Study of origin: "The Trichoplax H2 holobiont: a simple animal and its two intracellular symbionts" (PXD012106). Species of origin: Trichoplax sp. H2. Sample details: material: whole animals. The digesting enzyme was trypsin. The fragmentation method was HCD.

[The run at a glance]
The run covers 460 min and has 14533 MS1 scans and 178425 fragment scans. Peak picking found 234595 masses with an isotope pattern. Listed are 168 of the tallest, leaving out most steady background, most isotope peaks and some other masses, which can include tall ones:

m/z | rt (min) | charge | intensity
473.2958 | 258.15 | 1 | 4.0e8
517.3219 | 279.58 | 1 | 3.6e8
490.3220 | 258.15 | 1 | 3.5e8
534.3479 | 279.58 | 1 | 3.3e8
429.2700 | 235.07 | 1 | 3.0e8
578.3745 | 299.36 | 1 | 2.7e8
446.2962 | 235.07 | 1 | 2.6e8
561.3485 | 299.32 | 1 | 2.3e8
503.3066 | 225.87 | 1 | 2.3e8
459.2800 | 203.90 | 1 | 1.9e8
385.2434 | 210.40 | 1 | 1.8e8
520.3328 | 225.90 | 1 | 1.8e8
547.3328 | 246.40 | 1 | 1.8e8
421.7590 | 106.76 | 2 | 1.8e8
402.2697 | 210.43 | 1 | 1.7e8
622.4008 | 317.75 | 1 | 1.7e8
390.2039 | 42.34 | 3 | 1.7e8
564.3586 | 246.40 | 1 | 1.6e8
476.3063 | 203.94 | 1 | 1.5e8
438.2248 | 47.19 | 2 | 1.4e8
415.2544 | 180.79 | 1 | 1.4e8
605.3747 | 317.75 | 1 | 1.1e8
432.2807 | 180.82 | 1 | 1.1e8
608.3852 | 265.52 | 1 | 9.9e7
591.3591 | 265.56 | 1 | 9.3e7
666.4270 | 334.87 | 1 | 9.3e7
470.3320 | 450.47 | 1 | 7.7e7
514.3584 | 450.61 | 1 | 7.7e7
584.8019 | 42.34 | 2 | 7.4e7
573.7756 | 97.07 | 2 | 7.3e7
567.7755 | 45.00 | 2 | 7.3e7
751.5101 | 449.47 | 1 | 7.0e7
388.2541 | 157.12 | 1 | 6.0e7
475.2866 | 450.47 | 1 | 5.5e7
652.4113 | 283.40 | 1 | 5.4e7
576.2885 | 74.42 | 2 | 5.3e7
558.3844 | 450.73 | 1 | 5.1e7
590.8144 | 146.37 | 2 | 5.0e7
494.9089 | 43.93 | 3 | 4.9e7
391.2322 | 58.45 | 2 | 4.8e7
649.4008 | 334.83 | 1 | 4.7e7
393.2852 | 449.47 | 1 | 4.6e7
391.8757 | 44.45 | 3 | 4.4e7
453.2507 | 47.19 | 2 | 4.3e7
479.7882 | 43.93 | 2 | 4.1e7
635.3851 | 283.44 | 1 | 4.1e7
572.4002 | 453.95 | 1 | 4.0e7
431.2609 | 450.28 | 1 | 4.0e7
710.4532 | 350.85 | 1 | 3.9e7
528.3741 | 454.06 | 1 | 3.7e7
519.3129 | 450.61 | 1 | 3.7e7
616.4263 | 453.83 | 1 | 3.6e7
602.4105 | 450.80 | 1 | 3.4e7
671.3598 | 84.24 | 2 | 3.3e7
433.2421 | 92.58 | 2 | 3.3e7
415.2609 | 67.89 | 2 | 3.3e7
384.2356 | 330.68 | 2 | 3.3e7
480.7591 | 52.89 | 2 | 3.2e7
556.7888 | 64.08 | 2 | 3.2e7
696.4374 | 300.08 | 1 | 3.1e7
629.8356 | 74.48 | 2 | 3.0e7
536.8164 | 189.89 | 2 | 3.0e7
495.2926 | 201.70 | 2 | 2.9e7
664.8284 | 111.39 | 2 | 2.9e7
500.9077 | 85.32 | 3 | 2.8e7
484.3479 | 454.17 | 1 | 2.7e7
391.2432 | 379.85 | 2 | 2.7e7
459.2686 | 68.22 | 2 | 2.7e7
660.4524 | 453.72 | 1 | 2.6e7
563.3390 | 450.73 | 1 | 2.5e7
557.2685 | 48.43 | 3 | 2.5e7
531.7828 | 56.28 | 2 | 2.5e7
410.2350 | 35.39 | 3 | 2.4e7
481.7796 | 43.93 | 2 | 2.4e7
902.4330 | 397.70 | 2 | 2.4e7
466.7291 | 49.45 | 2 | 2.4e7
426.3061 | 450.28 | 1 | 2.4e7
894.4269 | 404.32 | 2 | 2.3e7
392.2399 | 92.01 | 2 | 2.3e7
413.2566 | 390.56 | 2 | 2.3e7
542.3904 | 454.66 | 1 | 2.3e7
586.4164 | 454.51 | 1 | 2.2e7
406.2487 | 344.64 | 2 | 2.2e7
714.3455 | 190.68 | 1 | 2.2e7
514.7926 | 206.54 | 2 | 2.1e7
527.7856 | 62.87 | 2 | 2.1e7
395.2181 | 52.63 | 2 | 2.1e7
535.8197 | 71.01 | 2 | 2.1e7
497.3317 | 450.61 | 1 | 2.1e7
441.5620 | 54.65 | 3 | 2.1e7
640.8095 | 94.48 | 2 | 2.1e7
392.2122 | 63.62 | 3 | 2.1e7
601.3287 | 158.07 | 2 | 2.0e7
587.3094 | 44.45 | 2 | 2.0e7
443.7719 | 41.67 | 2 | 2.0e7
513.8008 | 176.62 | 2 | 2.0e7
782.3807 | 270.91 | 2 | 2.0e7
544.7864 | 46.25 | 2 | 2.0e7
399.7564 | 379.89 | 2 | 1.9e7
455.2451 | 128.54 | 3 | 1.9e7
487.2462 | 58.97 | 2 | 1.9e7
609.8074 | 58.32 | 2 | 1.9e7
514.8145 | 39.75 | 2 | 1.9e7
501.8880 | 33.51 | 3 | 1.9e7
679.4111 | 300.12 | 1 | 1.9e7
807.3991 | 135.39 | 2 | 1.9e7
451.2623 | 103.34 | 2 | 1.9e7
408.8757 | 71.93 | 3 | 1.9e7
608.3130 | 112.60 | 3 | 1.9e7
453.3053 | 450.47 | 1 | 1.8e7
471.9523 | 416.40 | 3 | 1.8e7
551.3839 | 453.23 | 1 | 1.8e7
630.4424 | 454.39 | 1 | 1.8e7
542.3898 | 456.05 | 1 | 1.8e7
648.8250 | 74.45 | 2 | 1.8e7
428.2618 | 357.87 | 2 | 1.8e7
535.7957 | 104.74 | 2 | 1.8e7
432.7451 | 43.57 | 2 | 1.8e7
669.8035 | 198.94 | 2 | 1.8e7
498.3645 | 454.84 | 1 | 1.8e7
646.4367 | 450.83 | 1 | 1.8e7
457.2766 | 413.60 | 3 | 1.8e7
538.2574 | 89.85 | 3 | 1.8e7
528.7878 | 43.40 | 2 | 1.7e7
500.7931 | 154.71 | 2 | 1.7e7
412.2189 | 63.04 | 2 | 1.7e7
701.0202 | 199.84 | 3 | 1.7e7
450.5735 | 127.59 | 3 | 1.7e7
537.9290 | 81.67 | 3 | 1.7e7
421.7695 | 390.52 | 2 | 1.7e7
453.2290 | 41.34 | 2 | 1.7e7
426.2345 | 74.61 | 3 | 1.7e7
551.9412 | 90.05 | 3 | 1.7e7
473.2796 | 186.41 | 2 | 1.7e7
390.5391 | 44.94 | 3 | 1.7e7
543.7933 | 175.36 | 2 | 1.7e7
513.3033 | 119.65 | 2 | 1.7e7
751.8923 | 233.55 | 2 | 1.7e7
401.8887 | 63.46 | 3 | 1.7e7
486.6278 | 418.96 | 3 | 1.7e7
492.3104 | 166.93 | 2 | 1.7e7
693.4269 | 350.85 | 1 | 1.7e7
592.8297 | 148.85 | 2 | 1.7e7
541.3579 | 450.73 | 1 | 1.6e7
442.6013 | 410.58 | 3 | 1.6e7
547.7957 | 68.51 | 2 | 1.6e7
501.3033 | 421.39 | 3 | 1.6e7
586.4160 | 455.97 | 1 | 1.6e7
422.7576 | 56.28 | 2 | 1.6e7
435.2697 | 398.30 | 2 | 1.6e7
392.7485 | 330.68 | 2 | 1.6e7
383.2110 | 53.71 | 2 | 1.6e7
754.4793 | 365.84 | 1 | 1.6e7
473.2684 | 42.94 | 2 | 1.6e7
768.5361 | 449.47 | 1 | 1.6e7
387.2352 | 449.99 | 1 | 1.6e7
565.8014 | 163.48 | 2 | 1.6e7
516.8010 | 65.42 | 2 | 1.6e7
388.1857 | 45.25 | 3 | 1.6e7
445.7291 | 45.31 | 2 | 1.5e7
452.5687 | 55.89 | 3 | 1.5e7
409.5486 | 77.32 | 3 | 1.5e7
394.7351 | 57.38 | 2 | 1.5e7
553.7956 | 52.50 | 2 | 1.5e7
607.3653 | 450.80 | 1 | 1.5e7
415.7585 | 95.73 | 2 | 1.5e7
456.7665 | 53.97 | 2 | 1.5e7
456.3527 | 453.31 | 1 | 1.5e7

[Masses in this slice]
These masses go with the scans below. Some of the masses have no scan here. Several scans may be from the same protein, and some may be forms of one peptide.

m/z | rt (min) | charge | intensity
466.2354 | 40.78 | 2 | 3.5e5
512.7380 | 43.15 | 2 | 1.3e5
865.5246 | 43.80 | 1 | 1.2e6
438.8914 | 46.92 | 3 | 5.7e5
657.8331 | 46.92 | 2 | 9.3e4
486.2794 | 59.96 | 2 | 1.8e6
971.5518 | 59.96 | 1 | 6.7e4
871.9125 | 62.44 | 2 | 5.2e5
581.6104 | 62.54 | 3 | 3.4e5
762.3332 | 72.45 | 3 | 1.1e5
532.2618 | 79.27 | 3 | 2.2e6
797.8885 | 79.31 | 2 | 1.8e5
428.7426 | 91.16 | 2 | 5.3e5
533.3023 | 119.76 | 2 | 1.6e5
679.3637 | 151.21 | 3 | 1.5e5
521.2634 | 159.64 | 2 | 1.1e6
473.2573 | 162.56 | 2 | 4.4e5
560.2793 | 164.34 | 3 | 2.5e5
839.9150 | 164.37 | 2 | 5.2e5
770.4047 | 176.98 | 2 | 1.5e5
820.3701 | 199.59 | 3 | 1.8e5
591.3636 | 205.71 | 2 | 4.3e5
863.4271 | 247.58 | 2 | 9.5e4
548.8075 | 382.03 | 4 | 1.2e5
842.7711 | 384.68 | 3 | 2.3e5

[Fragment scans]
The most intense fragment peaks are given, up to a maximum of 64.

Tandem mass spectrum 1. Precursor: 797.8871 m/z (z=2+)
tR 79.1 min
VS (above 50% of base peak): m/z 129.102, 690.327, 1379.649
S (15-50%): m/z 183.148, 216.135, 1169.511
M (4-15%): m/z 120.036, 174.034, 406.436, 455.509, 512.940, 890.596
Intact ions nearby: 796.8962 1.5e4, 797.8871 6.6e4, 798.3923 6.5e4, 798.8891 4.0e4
Peak identities:
  1169.51 y11
  1379.65 y13
  690.33 y13^2+
  216.14 b2
Candidate sequences:
1. SKPLDSDVYEGSAAR (confidence 60%)
2. something else (confidence 40%)

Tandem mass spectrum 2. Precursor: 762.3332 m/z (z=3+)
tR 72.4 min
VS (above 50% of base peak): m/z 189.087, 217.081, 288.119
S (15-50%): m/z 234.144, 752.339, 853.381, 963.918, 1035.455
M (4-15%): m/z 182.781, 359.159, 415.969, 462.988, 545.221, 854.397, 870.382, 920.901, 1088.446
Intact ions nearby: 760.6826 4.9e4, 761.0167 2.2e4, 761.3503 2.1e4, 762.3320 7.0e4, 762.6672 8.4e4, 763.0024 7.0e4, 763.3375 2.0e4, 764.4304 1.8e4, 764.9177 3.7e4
Peak identities: -
Candidate sequences: not identified

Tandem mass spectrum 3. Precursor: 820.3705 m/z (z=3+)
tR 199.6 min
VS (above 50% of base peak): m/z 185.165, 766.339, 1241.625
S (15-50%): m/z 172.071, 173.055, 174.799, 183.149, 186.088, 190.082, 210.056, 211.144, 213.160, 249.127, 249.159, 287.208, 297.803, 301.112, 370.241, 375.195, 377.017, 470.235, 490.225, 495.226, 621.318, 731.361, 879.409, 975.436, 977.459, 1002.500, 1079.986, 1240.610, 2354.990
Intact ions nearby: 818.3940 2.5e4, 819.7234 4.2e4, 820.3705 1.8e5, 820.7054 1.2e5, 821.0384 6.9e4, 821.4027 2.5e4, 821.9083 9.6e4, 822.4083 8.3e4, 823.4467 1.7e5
Peak identities:
  375.20 y3
  490.23 y4
  766.34 y6
  879.41 y7
  731.36 y11^2+
  1079.99 y17^2+
  173.06 b2
  301.11 b3
Candidate sequences:
1. DGQPIEDENKYQYIFEDNNK (confidence 90%)

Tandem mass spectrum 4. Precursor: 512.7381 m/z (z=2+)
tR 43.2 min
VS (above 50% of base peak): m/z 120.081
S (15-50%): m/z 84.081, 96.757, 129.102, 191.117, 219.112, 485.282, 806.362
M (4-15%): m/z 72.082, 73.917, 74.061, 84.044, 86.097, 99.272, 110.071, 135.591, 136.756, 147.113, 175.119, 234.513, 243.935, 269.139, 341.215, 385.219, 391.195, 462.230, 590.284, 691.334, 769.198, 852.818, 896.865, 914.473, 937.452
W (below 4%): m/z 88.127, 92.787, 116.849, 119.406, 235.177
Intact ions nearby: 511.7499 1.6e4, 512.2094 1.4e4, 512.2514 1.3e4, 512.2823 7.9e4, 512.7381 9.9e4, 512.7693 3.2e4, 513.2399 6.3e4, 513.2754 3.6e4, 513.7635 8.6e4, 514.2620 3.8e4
Peak identities:
  175.12 y1
  391.20 y3
  462.23 y4
  590.28 y5
  691.33 y6
  806.36 y7
  219.11 b2
  191.12 a2
  74.06 immonium T
  84.04 immonium E-H2O
  120.08 immonium F
Candidate sequences:
1. FADTQASER (confidence 99%)

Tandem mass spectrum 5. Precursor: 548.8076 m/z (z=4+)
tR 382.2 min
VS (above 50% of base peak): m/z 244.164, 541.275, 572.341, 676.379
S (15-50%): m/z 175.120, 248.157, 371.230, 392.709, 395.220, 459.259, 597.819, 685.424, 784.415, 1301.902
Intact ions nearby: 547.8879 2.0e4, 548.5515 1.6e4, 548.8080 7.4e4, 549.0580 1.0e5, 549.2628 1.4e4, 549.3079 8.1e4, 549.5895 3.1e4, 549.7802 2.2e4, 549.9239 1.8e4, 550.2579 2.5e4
Peak identities:
  244.16 y2
  459.26 y4
  572.34 y5
  685.42 y6
  784.42 b7
  392.71 b7^2+
  541.28 b10^2+
  597.82 b11^2+
Candidate sequences:
1. YKGHQVAPAELEALLLTNPK (confidence 90%)

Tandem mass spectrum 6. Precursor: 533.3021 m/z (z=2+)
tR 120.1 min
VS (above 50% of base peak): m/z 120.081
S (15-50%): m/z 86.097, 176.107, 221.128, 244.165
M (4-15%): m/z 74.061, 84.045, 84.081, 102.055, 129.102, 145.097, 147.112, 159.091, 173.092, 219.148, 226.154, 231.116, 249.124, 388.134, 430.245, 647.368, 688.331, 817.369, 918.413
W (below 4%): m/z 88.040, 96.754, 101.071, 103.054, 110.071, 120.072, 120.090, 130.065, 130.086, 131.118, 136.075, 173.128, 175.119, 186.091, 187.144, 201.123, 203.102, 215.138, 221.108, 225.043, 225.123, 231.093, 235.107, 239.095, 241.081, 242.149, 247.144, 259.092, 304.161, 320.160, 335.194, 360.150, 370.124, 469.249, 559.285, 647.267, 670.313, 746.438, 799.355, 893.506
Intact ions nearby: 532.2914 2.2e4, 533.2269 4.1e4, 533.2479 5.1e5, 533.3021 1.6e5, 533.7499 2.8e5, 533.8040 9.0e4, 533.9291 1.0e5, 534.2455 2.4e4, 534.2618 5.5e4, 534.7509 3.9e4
Peak identities:
  147.11 y1
  335.19 y3
  647.37 y6
  746.44 y7
  893.51 y8
  173.09 b2
  320.16 b3
  129.10 y1-H2O
  130.09 y1-NH3
  74.06 a1
  145.10 a2
  219.15 internal-FV-CO
  247.14 internal-FV
  84.05 immonium Q-NH3
  84.08 immonium K-NH3
  86.10 immonium L/I
  101.07 immonium Q
  120.08 immonium F
Candidate sequences:
1. TAFVLAQSTK (confidence 99%)
Looks chimeric with: FTEEEWPK [z=2] - y2 244.17, b2 249.12, y3 430.25, y4 559.29, y5 688.33, y6 817.37, y7 918.41

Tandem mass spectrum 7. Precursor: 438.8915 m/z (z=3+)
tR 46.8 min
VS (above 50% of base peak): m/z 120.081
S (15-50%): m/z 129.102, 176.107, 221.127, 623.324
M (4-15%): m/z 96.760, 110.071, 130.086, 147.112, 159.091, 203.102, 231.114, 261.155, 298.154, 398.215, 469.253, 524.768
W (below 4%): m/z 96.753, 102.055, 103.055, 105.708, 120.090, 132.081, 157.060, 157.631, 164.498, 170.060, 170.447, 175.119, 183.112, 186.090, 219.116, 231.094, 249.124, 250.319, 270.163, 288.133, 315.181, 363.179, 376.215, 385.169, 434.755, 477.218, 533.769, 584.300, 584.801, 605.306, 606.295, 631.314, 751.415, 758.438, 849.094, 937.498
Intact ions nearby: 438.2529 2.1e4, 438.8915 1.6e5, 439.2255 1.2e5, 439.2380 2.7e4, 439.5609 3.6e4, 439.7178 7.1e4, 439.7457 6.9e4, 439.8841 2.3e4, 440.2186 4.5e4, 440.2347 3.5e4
Peak identities:
  147.11 y1
  261.16 y2
  398.22 y3
  623.32 y5
  751.42 y6
  376.22 y6^2+
  937.50 y7
  469.25 y7^2+
  533.77 y8^2+
  584.30 y9^2+
  249.12 b2
  129.10 y1-H2O
  130.09 y1-NH3
  606.30 y5-NH3
  524.77 y8-H2O^2+
  231.11 b2-H2O
  221.13 a2
  315.18 internal-WK
  363.18 internal-PQH
  477.22 internal-PQHN
  102.06 immonium E
  110.07 immonium H
  120.08 immonium F
  159.09 immonium W
  584.80 y9^2+ 13C
Candidate sequences:
1. FTEWKPQHNK (confidence 99%)

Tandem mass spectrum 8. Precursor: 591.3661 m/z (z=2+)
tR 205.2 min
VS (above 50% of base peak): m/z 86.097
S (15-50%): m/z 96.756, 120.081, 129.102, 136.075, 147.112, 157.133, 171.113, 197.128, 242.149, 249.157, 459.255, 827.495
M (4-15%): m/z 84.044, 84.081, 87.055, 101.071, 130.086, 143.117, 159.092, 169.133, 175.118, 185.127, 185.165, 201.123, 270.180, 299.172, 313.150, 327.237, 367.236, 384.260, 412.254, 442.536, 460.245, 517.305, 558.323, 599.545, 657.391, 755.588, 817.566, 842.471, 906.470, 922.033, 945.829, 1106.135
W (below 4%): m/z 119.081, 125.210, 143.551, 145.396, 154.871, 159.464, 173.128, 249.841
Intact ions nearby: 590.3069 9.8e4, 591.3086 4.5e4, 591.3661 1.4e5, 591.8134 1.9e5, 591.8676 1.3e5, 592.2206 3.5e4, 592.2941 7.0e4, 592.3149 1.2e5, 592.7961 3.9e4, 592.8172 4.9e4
Peak identities:
  147.11 y1
  459.26 y4
  558.32 y5
  657.39 y6
  827.50 y8
  171.11 b2
  242.15 b3
  412.25 b5
  129.10 y1-H2O
  130.09 y1-NH3
  143.12 a2
  384.26 a5
  157.13 internal-AI-CO
  169.13 internal-VP-CO
  185.13 internal-AI
  197.13 internal-VP
  270.18 internal-GIV
  299.17 internal-GAIG
  313.15 internal-PNT
  84.08 immonium K-NH3
  86.10 immonium L/I
  87.06 immonium N
Candidate sequences:
1. LGAIGIVVPNTK (confidence 99%)

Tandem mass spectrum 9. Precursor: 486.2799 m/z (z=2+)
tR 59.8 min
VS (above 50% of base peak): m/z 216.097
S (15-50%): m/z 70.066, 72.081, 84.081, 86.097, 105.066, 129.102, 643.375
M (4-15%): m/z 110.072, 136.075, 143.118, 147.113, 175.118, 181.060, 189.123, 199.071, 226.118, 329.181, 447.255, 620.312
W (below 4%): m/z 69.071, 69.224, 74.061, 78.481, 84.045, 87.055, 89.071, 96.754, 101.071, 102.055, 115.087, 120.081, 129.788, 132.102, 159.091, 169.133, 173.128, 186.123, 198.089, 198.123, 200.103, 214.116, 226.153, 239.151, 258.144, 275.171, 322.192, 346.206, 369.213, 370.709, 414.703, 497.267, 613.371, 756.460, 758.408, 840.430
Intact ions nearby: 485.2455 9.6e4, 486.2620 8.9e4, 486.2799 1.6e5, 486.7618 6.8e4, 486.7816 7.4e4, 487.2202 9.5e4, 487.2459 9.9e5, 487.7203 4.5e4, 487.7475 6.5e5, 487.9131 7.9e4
Peak identities:
  147.11 y1
  275.17 y2
  346.21 y3
  447.26 y4
  643.38 y6
  322.19 y6^2+
  756.46 y7
  216.10 b2
  329.18 b3
  129.10 y1-H2O
  258.14 y2-NH3
  198.09 b2-H2O
  199.07 b2-NH3
  200.10 internal-AQ
  369.21 internal-PVTA
  497.27 internal-PVTAQ
  70.07 immonium P
  72.08 immonium V
  74.06 immonium T
  84.05 immonium Q-NH3
  84.08 immonium K-NH3
  86.10 immonium L/I
  101.07 immonium Q
Candidate sequences:
1. SQIPVTAQK (confidence 99%)

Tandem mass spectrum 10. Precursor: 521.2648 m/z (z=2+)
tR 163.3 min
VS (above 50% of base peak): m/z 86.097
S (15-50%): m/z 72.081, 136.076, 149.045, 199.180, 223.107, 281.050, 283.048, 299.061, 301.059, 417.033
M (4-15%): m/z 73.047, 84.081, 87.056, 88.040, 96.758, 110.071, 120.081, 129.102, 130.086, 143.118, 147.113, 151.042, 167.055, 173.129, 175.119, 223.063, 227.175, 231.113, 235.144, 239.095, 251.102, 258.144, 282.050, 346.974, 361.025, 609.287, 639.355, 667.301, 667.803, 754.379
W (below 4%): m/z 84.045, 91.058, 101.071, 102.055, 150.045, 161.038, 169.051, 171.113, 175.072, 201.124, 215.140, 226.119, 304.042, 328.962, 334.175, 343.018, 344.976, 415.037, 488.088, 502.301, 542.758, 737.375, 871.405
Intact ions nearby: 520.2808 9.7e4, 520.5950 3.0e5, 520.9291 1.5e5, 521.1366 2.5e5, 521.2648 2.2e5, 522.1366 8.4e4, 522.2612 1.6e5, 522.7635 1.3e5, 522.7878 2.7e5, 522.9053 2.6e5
Peak identities:
  147.11 y1
  609.29 y5
  171.11 b2
  334.18 b3
  129.10 y1-H2O
  130.09 y1-NH3
  258.14 y2-H2O
  143.12 a2
  72.08 immonium V
  84.05 immonium E-H2O
  84.08 immonium K-NH3
  86.10 immonium L/I
  102.06 immonium E
  120.08 immonium F
  136.08 immonium Y
Candidate sequences:
1. GLYVFGEEK (confidence 95%)

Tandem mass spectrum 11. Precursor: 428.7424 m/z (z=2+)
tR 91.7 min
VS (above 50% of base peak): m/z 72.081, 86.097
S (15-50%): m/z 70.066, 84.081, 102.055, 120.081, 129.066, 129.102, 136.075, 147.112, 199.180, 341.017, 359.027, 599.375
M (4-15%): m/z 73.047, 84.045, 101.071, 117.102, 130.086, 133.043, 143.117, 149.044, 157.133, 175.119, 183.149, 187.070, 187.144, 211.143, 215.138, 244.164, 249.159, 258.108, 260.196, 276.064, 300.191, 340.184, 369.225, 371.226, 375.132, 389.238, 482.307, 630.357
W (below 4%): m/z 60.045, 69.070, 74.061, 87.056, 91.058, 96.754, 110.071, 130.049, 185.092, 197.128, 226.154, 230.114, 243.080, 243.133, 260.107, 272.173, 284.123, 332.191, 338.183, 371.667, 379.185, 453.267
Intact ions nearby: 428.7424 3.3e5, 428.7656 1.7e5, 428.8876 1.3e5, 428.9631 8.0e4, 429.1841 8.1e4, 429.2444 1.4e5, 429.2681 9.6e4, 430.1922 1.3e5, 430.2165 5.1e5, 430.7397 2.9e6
Peak identities:
  147.11 y1
  260.20 y2
  389.24 y3
  599.38 y5
  300.19 y5^2+
  129.07 b2
  258.11 b3
  129.10 y1-H2O
  130.09 y1-NH3
  371.23 y3-H2O
  101.07 a2
  230.11 a3
  284.12 internal-GEP
  340.18 internal-EPI
  453.27 internal-PIEL
  70.07 immonium P
  84.05 immonium E-H2O
  84.08 immonium K-NH3
  86.10 immonium L/I
  102.06 immonium E
Candidate sequences:
1. AGEPIELK (confidence 95%)

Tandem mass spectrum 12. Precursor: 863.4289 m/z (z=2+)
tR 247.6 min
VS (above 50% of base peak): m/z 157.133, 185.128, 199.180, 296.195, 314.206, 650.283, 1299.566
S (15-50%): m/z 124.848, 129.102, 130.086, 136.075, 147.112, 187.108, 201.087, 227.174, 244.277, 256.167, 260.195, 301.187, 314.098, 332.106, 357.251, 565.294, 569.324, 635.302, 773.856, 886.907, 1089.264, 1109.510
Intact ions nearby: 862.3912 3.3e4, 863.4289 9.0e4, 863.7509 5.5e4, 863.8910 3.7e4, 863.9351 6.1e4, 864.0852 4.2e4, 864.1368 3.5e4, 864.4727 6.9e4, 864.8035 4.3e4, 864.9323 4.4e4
Peak identities:
  147.11 y1
  565.29 y5
  1299.57 y11
  650.28 y11^2+
  227.17 b2
  314.21 b3
  129.10 y1-H2O
  130.09 y1-NH3
  635.30 y6-NH3
  296.20 b3-H2O
  199.18 a2
  136.08 immonium Y
Candidate sequences:
1. LISLPEC[Carbamidomethyl]FNSPYGTK (confidence 90%)

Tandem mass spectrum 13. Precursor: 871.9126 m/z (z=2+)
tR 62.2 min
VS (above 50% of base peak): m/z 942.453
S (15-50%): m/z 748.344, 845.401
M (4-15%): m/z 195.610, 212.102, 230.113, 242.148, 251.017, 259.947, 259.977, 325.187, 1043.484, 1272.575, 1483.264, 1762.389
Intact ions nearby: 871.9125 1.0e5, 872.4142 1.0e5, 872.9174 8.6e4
Peak identities:
  748.34 y7
  845.40 y8
  942.45 y9
  1272.58 y12
  230.11 b3
  212.10 b3-H2O
  325.19 b4-H2O
  242.15 internal-LQ
Candidate sequences:
1. AGTLQDNTPPPSSDNTK (confidence 90%)

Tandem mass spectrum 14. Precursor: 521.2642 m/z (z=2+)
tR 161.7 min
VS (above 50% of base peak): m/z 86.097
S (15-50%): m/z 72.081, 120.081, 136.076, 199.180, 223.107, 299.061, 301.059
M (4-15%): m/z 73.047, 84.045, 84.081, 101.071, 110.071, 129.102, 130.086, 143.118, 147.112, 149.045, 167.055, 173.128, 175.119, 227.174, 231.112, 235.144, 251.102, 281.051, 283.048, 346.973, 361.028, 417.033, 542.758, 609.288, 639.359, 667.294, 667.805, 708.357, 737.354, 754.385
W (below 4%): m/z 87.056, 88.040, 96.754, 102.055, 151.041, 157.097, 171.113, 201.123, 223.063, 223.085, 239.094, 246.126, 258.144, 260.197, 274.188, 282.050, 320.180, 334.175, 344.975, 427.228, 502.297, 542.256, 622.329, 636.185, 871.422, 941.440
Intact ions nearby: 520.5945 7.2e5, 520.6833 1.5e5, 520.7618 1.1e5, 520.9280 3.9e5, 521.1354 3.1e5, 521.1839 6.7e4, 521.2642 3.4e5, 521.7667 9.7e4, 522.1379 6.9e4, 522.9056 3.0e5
Same precursor as scan 10, but 2 min earlier. Recurring here: that scan's b2, b3, y1 and y5.
Peak identities:
  147.11 y1
  609.29 y5
  708.36 y6
  871.42 y7
  171.11 b2
  334.18 b3
  129.10 y1-H2O
  130.09 y1-NH3
  258.14 y2-H2O
  143.12 a2
  72.08 immonium V
  84.05 immonium E-H2O
  84.08 immonium K-NH3
  86.10 immonium L/I
  102.06 immonium E
  120.08 immonium F
  136.08 immonium Y
Candidate sequences:
1. GLYVFGEEK (confidence 95%)

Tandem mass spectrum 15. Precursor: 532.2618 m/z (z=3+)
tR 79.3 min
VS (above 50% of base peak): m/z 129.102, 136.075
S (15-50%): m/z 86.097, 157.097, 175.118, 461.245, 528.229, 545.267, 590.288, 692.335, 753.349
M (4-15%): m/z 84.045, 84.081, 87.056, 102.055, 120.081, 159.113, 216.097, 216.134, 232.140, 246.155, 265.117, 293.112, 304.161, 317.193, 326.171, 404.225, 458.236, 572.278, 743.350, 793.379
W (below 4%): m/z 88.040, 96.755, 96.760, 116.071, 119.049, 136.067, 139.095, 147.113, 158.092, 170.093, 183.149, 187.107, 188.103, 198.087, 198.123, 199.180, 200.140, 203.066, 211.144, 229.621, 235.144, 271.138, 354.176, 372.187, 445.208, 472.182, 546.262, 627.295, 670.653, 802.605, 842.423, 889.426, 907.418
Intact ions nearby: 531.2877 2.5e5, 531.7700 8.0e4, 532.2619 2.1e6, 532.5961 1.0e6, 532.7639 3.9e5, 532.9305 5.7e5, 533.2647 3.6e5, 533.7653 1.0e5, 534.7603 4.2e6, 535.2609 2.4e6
Peak identities:
  175.12 y1
  246.16 y2
  317.19 y3
  404.23 y4
  461.25 y5
  590.29 y6
  753.35 y7
  216.13 b2
  157.10 b3^2+
  743.35 b7
  842.42 b8
  158.09 y1-NH3
  572.28 y6-H2O
  198.12 b2-H2O
  183.15 internal-PL-CO
  198.09 internal-GSA-H2O
  203.07 internal-DS
  211.14 internal-PL
  216.10 internal-GSA
  265.12 internal-YE-CO
  293.11 internal-YE
  326.17 internal-PLD
  528.23 internal-PLDSD
  627.30 internal-PLDSDV
  84.05 immonium E-H2O
  84.08 immonium K-NH3
  86.10 immonium L/I
  88.04 immonium D
  102.06 immonium E
  136.08 immonium Y
Candidate sequences:
1. SKPLDSDVYEGSAAR (confidence 99%)

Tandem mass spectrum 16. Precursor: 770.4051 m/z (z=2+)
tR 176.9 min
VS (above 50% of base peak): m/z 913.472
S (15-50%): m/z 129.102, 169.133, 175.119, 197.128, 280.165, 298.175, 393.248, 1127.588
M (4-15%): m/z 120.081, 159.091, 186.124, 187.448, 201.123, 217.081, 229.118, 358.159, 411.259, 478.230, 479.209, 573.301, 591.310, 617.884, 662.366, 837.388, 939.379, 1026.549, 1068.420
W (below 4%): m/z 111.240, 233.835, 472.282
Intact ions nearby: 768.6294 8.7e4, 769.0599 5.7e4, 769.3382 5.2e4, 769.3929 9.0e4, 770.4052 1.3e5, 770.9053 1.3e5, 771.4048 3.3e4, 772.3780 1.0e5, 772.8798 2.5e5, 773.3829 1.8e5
Peak identities:
  175.12 y1
  472.28 y4
  913.47 y8
  1026.55 y9
  1127.59 y10
  662.37 y12^2+
  217.08 b2
  280.17 internal-PVT-H2O
  298.18 internal-PVT
  411.26 internal-PVTI
Candidate sequences:
1. SEPVTIPEQSPLSR (confidence 90%)

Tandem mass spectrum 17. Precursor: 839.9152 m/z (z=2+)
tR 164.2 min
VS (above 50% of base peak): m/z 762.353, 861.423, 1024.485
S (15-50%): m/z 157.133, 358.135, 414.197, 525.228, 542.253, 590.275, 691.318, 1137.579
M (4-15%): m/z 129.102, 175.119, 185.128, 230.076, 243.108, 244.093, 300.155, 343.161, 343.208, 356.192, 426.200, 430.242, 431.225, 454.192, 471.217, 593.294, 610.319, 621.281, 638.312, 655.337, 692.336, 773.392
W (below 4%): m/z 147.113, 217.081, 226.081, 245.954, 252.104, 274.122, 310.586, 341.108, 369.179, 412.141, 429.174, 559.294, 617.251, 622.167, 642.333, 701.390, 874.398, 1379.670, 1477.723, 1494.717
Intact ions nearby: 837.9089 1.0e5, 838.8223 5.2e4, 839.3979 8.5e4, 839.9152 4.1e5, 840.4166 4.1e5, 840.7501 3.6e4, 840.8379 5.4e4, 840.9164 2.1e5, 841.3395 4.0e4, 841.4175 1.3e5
Peak identities:
  175.12 y1
  343.21 y3
  430.24 y4
  590.28 y5
  691.32 y6
  762.35 y7
  861.42 y8
  1024.49 y9
  1137.58 y10
  1379.67 y12
  185.13 b2
  300.16 b3
  414.20 b4
  542.25 b5
  655.34 b6
  525.23 b5-NH3
  638.31 b6-NH3
  157.13 a2
  230.08 internal-DN
  243.11 internal-NQ
  343.16 internal-LDN
  356.19 internal-NQI
  358.14 internal-DNQ
  471.22 internal-LDNQ
Candidate sequences:
1. ALDNQIYVATC[Carbamidomethyl]SPAR (confidence 99%)

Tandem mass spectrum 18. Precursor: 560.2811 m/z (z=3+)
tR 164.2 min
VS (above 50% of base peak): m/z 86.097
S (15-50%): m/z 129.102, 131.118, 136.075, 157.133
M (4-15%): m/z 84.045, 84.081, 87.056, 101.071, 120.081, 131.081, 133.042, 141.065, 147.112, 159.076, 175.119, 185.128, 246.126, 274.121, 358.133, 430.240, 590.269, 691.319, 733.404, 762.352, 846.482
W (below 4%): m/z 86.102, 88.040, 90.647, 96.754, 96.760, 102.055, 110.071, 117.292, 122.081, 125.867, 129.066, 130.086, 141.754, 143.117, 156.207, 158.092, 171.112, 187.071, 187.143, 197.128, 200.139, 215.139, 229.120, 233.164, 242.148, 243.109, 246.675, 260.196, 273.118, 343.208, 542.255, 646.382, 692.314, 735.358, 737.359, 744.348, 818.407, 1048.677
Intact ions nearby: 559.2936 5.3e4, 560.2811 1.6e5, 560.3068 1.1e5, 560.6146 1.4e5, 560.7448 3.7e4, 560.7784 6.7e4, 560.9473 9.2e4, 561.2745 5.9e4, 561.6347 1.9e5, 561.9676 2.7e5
Same neutral mass as scan 17, at another charge and at about the same time. Shared peaks include scan 17's b2, b5, y1, y3, y4, y5, y6 and y7.
Peak identities:
  175.12 y1
  343.21 y3
  430.24 y4
  590.27 y5
  691.32 y6
  762.35 y7
  185.13 b2
  542.26 b5
  818.41 b7
  158.09 y1-NH3
  744.35 y7-H2O
  157.13 a2
  143.12 internal-VA-CO
  171.11 internal-VA
  242.15 internal-QI
  243.11 internal-NQ
  358.13 internal-DNQ
  84.05 immonium Q-NH3
  86.10 immonium L/I
  87.06 immonium N
  88.04 immonium D
  101.07 immonium Q
  133.04 immonium C(cam)
  136.08 immonium Y
Candidate sequences:
1. ALDNQIYVATC[Carbamidomethyl]SPAR (confidence 99%)

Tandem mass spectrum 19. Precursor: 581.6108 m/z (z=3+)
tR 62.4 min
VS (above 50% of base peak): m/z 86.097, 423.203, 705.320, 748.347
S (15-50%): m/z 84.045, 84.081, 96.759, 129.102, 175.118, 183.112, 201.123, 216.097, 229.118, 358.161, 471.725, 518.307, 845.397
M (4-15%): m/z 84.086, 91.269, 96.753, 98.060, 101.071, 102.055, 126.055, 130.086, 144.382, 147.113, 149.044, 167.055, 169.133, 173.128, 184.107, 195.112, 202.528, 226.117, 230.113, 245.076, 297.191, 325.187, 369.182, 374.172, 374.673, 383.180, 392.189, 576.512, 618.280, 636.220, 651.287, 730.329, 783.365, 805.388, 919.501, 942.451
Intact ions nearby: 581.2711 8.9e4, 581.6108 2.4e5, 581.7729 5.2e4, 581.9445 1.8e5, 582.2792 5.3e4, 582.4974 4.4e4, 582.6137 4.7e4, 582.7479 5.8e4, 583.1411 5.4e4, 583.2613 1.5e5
The same neutral mass as scan 13, at another charge and at about the same time. The peaks in common include scan 13's b3, y7, y8 and y9.
Peak identities:
  147.11 y1
  651.29 y6
  748.35 y7
  374.67 y7^2+
  845.40 y8
  423.20 y8^2+
  942.45 y9
  471.73 y9^2+
  230.11 b3
  129.10 y1-H2O
  130.09 y1-NH3
  730.33 y7-H2O
  325.19 b4-H2O
  783.37 b8-H2O
  101.07 a2
  84.05 immonium Q-NH3
  84.08 immonium K-NH3
  86.10 immonium L/I
Candidate sequences:
1. AGTLQDNTPPPSSDNTK (confidence 90%)

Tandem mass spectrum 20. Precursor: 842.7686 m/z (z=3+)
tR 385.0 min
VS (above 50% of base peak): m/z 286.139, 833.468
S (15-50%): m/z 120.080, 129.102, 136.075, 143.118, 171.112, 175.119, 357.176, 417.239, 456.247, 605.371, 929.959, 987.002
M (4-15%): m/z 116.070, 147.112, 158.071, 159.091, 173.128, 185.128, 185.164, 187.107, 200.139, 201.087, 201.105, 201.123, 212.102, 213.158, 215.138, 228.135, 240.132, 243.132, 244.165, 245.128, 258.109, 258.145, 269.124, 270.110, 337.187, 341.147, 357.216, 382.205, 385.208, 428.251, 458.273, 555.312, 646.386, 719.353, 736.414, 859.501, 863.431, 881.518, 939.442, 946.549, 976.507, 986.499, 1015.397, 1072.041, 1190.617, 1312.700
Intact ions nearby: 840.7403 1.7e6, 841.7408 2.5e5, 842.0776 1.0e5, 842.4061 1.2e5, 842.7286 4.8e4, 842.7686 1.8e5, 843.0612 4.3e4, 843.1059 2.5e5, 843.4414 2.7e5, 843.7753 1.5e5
Peak identities:
  175.12 y1
  605.37 y5
  736.41 y6
  833.47 y7
  417.24 y7^2+
  946.55 y8
  929.96 y17^2+
  986.50 y18^2+
  171.11 b2
  286.14 b3
  385.21 b4
  456.25 b5
  555.31 b6
  881.52 b9
  1190.62 b12-H2O
  143.12 a2
  258.15 a3
  428.25 a5
  185.16 internal-VI-CO
  213.16 internal-VI
  215.14 internal-EL-CO
  243.13 internal-EL
  258.11 internal-AGE
  357.18 internal-ADVA
  120.08 immonium F
  987.00 y18^2+ 13C
Candidate sequences:
1. VADVAVIGRPDDDAGELPMAFIVR (confidence 99%)

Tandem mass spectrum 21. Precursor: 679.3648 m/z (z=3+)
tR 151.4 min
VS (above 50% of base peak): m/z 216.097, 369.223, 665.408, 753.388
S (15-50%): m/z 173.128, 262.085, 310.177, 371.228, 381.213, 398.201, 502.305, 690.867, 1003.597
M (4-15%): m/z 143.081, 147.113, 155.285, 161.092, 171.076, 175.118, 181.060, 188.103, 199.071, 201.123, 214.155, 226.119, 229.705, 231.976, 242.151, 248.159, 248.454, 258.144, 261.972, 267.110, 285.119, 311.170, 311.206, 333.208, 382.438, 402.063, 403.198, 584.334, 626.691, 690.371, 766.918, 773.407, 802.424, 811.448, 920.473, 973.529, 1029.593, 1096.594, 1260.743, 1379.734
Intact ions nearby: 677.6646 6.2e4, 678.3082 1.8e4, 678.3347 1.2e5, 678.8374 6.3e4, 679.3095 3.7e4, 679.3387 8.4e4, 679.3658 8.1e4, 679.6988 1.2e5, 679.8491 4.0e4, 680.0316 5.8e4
Peak identities:
  175.12 y1
  369.22 y3
  665.41 y6
  333.21 y6^2+
  1003.60 y10
  502.31 y10^2+
  1379.73 y14
  690.37 y14^2+
  216.10 b2
  802.42 y16-NH3^2+
  199.07 b2-NH3
  285.12 b3-H2O
  398.20 b4-H2O
  188.10 a2
  173.13 internal-SL-CO
  201.12 internal-SL
  214.16 internal-LQ-CO
  226.12 internal-PGA
  242.15 internal-LQ
Candidate sequences:
1. NTSLQISDSSPGAIPAKPPR (confidence 90%)

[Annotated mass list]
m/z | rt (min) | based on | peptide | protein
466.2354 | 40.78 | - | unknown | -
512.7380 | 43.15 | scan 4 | FADTQASER | C2 DOCK-type domain-containing protein (B3S3C0)
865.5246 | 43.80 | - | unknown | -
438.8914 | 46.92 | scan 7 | FTEWKPQHNK | Myosin light chain kinase, smooth muscle (B3RRX3)
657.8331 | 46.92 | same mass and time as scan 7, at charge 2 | FTEWKPQHNK | Myosin light chain kinase, smooth muscle (B3RRX3)
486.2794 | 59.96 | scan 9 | SQIPVTAQK | omega-amidase (B3RTR0)
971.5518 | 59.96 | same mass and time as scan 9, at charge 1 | SQIPVTAQK | omega-amidase (B3RTR0)
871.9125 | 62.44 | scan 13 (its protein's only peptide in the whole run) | AGTLQDNTPPPSSDNTK | Uncharacterized protein (B3S476) (rests on one peptide)
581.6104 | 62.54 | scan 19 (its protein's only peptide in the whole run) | AGTLQDNTPPPSSDNTK | Uncharacterized protein (B3S476) (rests on one peptide)
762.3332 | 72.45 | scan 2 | unknown | -
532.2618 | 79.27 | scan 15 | SKPLDSDVYEGSAAR | Myosin light chain kinase, smooth muscle (B3RRX3)
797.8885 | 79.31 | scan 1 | SKPLDSDVYEGSAAR (uncertain) | Myosin light chain kinase, smooth muscle (B3RRX3), if the peptide is right
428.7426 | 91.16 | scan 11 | AGEPIELK | Myosin light chain kinase, smooth muscle (B3RRX3)
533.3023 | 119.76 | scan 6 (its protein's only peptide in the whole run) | TAFVLAQSTK | 1,4-alpha-glucan branching enzyme (B3RLP8) (rests on one peptide)
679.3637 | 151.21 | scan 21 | NTSLQISDSSPGAIPAKPPR | C2 DOCK-type domain-containing protein (B3S3C0)
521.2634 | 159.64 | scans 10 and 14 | GLYVFGEEK | Luciferin 4-monooxygenase (B3RJ98)
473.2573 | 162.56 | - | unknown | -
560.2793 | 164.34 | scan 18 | ALDNQIYVATC[Carbamidomethyl]SPAR | omega-amidase (B3RTR0)
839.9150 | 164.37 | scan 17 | ALDNQIYVATC[Carbamidomethyl]SPAR | omega-amidase (B3RTR0)
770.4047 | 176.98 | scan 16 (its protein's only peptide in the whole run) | SEPVTIPEQSPLSR | mRNA-decapping enzyme C-terminal domain-containing protein (B3RIL0) (rests on one peptide)
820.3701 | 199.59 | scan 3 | DGQPIEDENKYQYIFEDNNK | Myosin light chain kinase, smooth muscle (B3RRX3)
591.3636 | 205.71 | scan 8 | LGAIGIVVPNTK | Luciferin 4-monooxygenase (B3RJ98)
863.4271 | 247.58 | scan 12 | LISLPEC[Carbamidomethyl]FNSPYGTK | omega-amidase (B3RTR0)
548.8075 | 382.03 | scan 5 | YKGHQVAPAELEALLLTNPK | Luciferin 4-monooxygenase (B3RJ98)
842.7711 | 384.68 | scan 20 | VADVAVIGRPDDDAGELPMAFIVR | Luciferin 4-monooxygenase (B3RJ98)

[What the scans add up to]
- Scans 3, 7, 11 and 15: 4 peptides of Myosin light chain kinase, smooth muscle (TRIADDRAFT_22755, B3RRX3, Trichoplax adhaerens). These scans cover residues 36-43, 593-607, 626-645 and 729-738 of its 770 residues. Scan 1 may belong here too.
- Scans 4 and 21: 2 peptides of C2 DOCK-type domain-containing protein (TRIADDRAFT_58664, B3S3C0, Trichoplax adhaerens). These scans cover residues 1063-1071 and 1383-1402 of its 1496 residues.
- Scans 5, 8, 10, 14 and 20: 4 peptides of Luciferin 4-monooxygenase (TRIADDRAFT_18552, B3RJ98, Trichoplax adhaerens). These scans cover residues 144-152, 349-360 and 434-477 of its 537 residues.
- Scans 9, 12, 17 and 18: 3 peptides of omega-amidase (TRIADDRAFT_56014, B3RTR0, Trichoplax adhaerens). These scans cover residues 39-53, 197-211 and 257-265 of its 279 residues.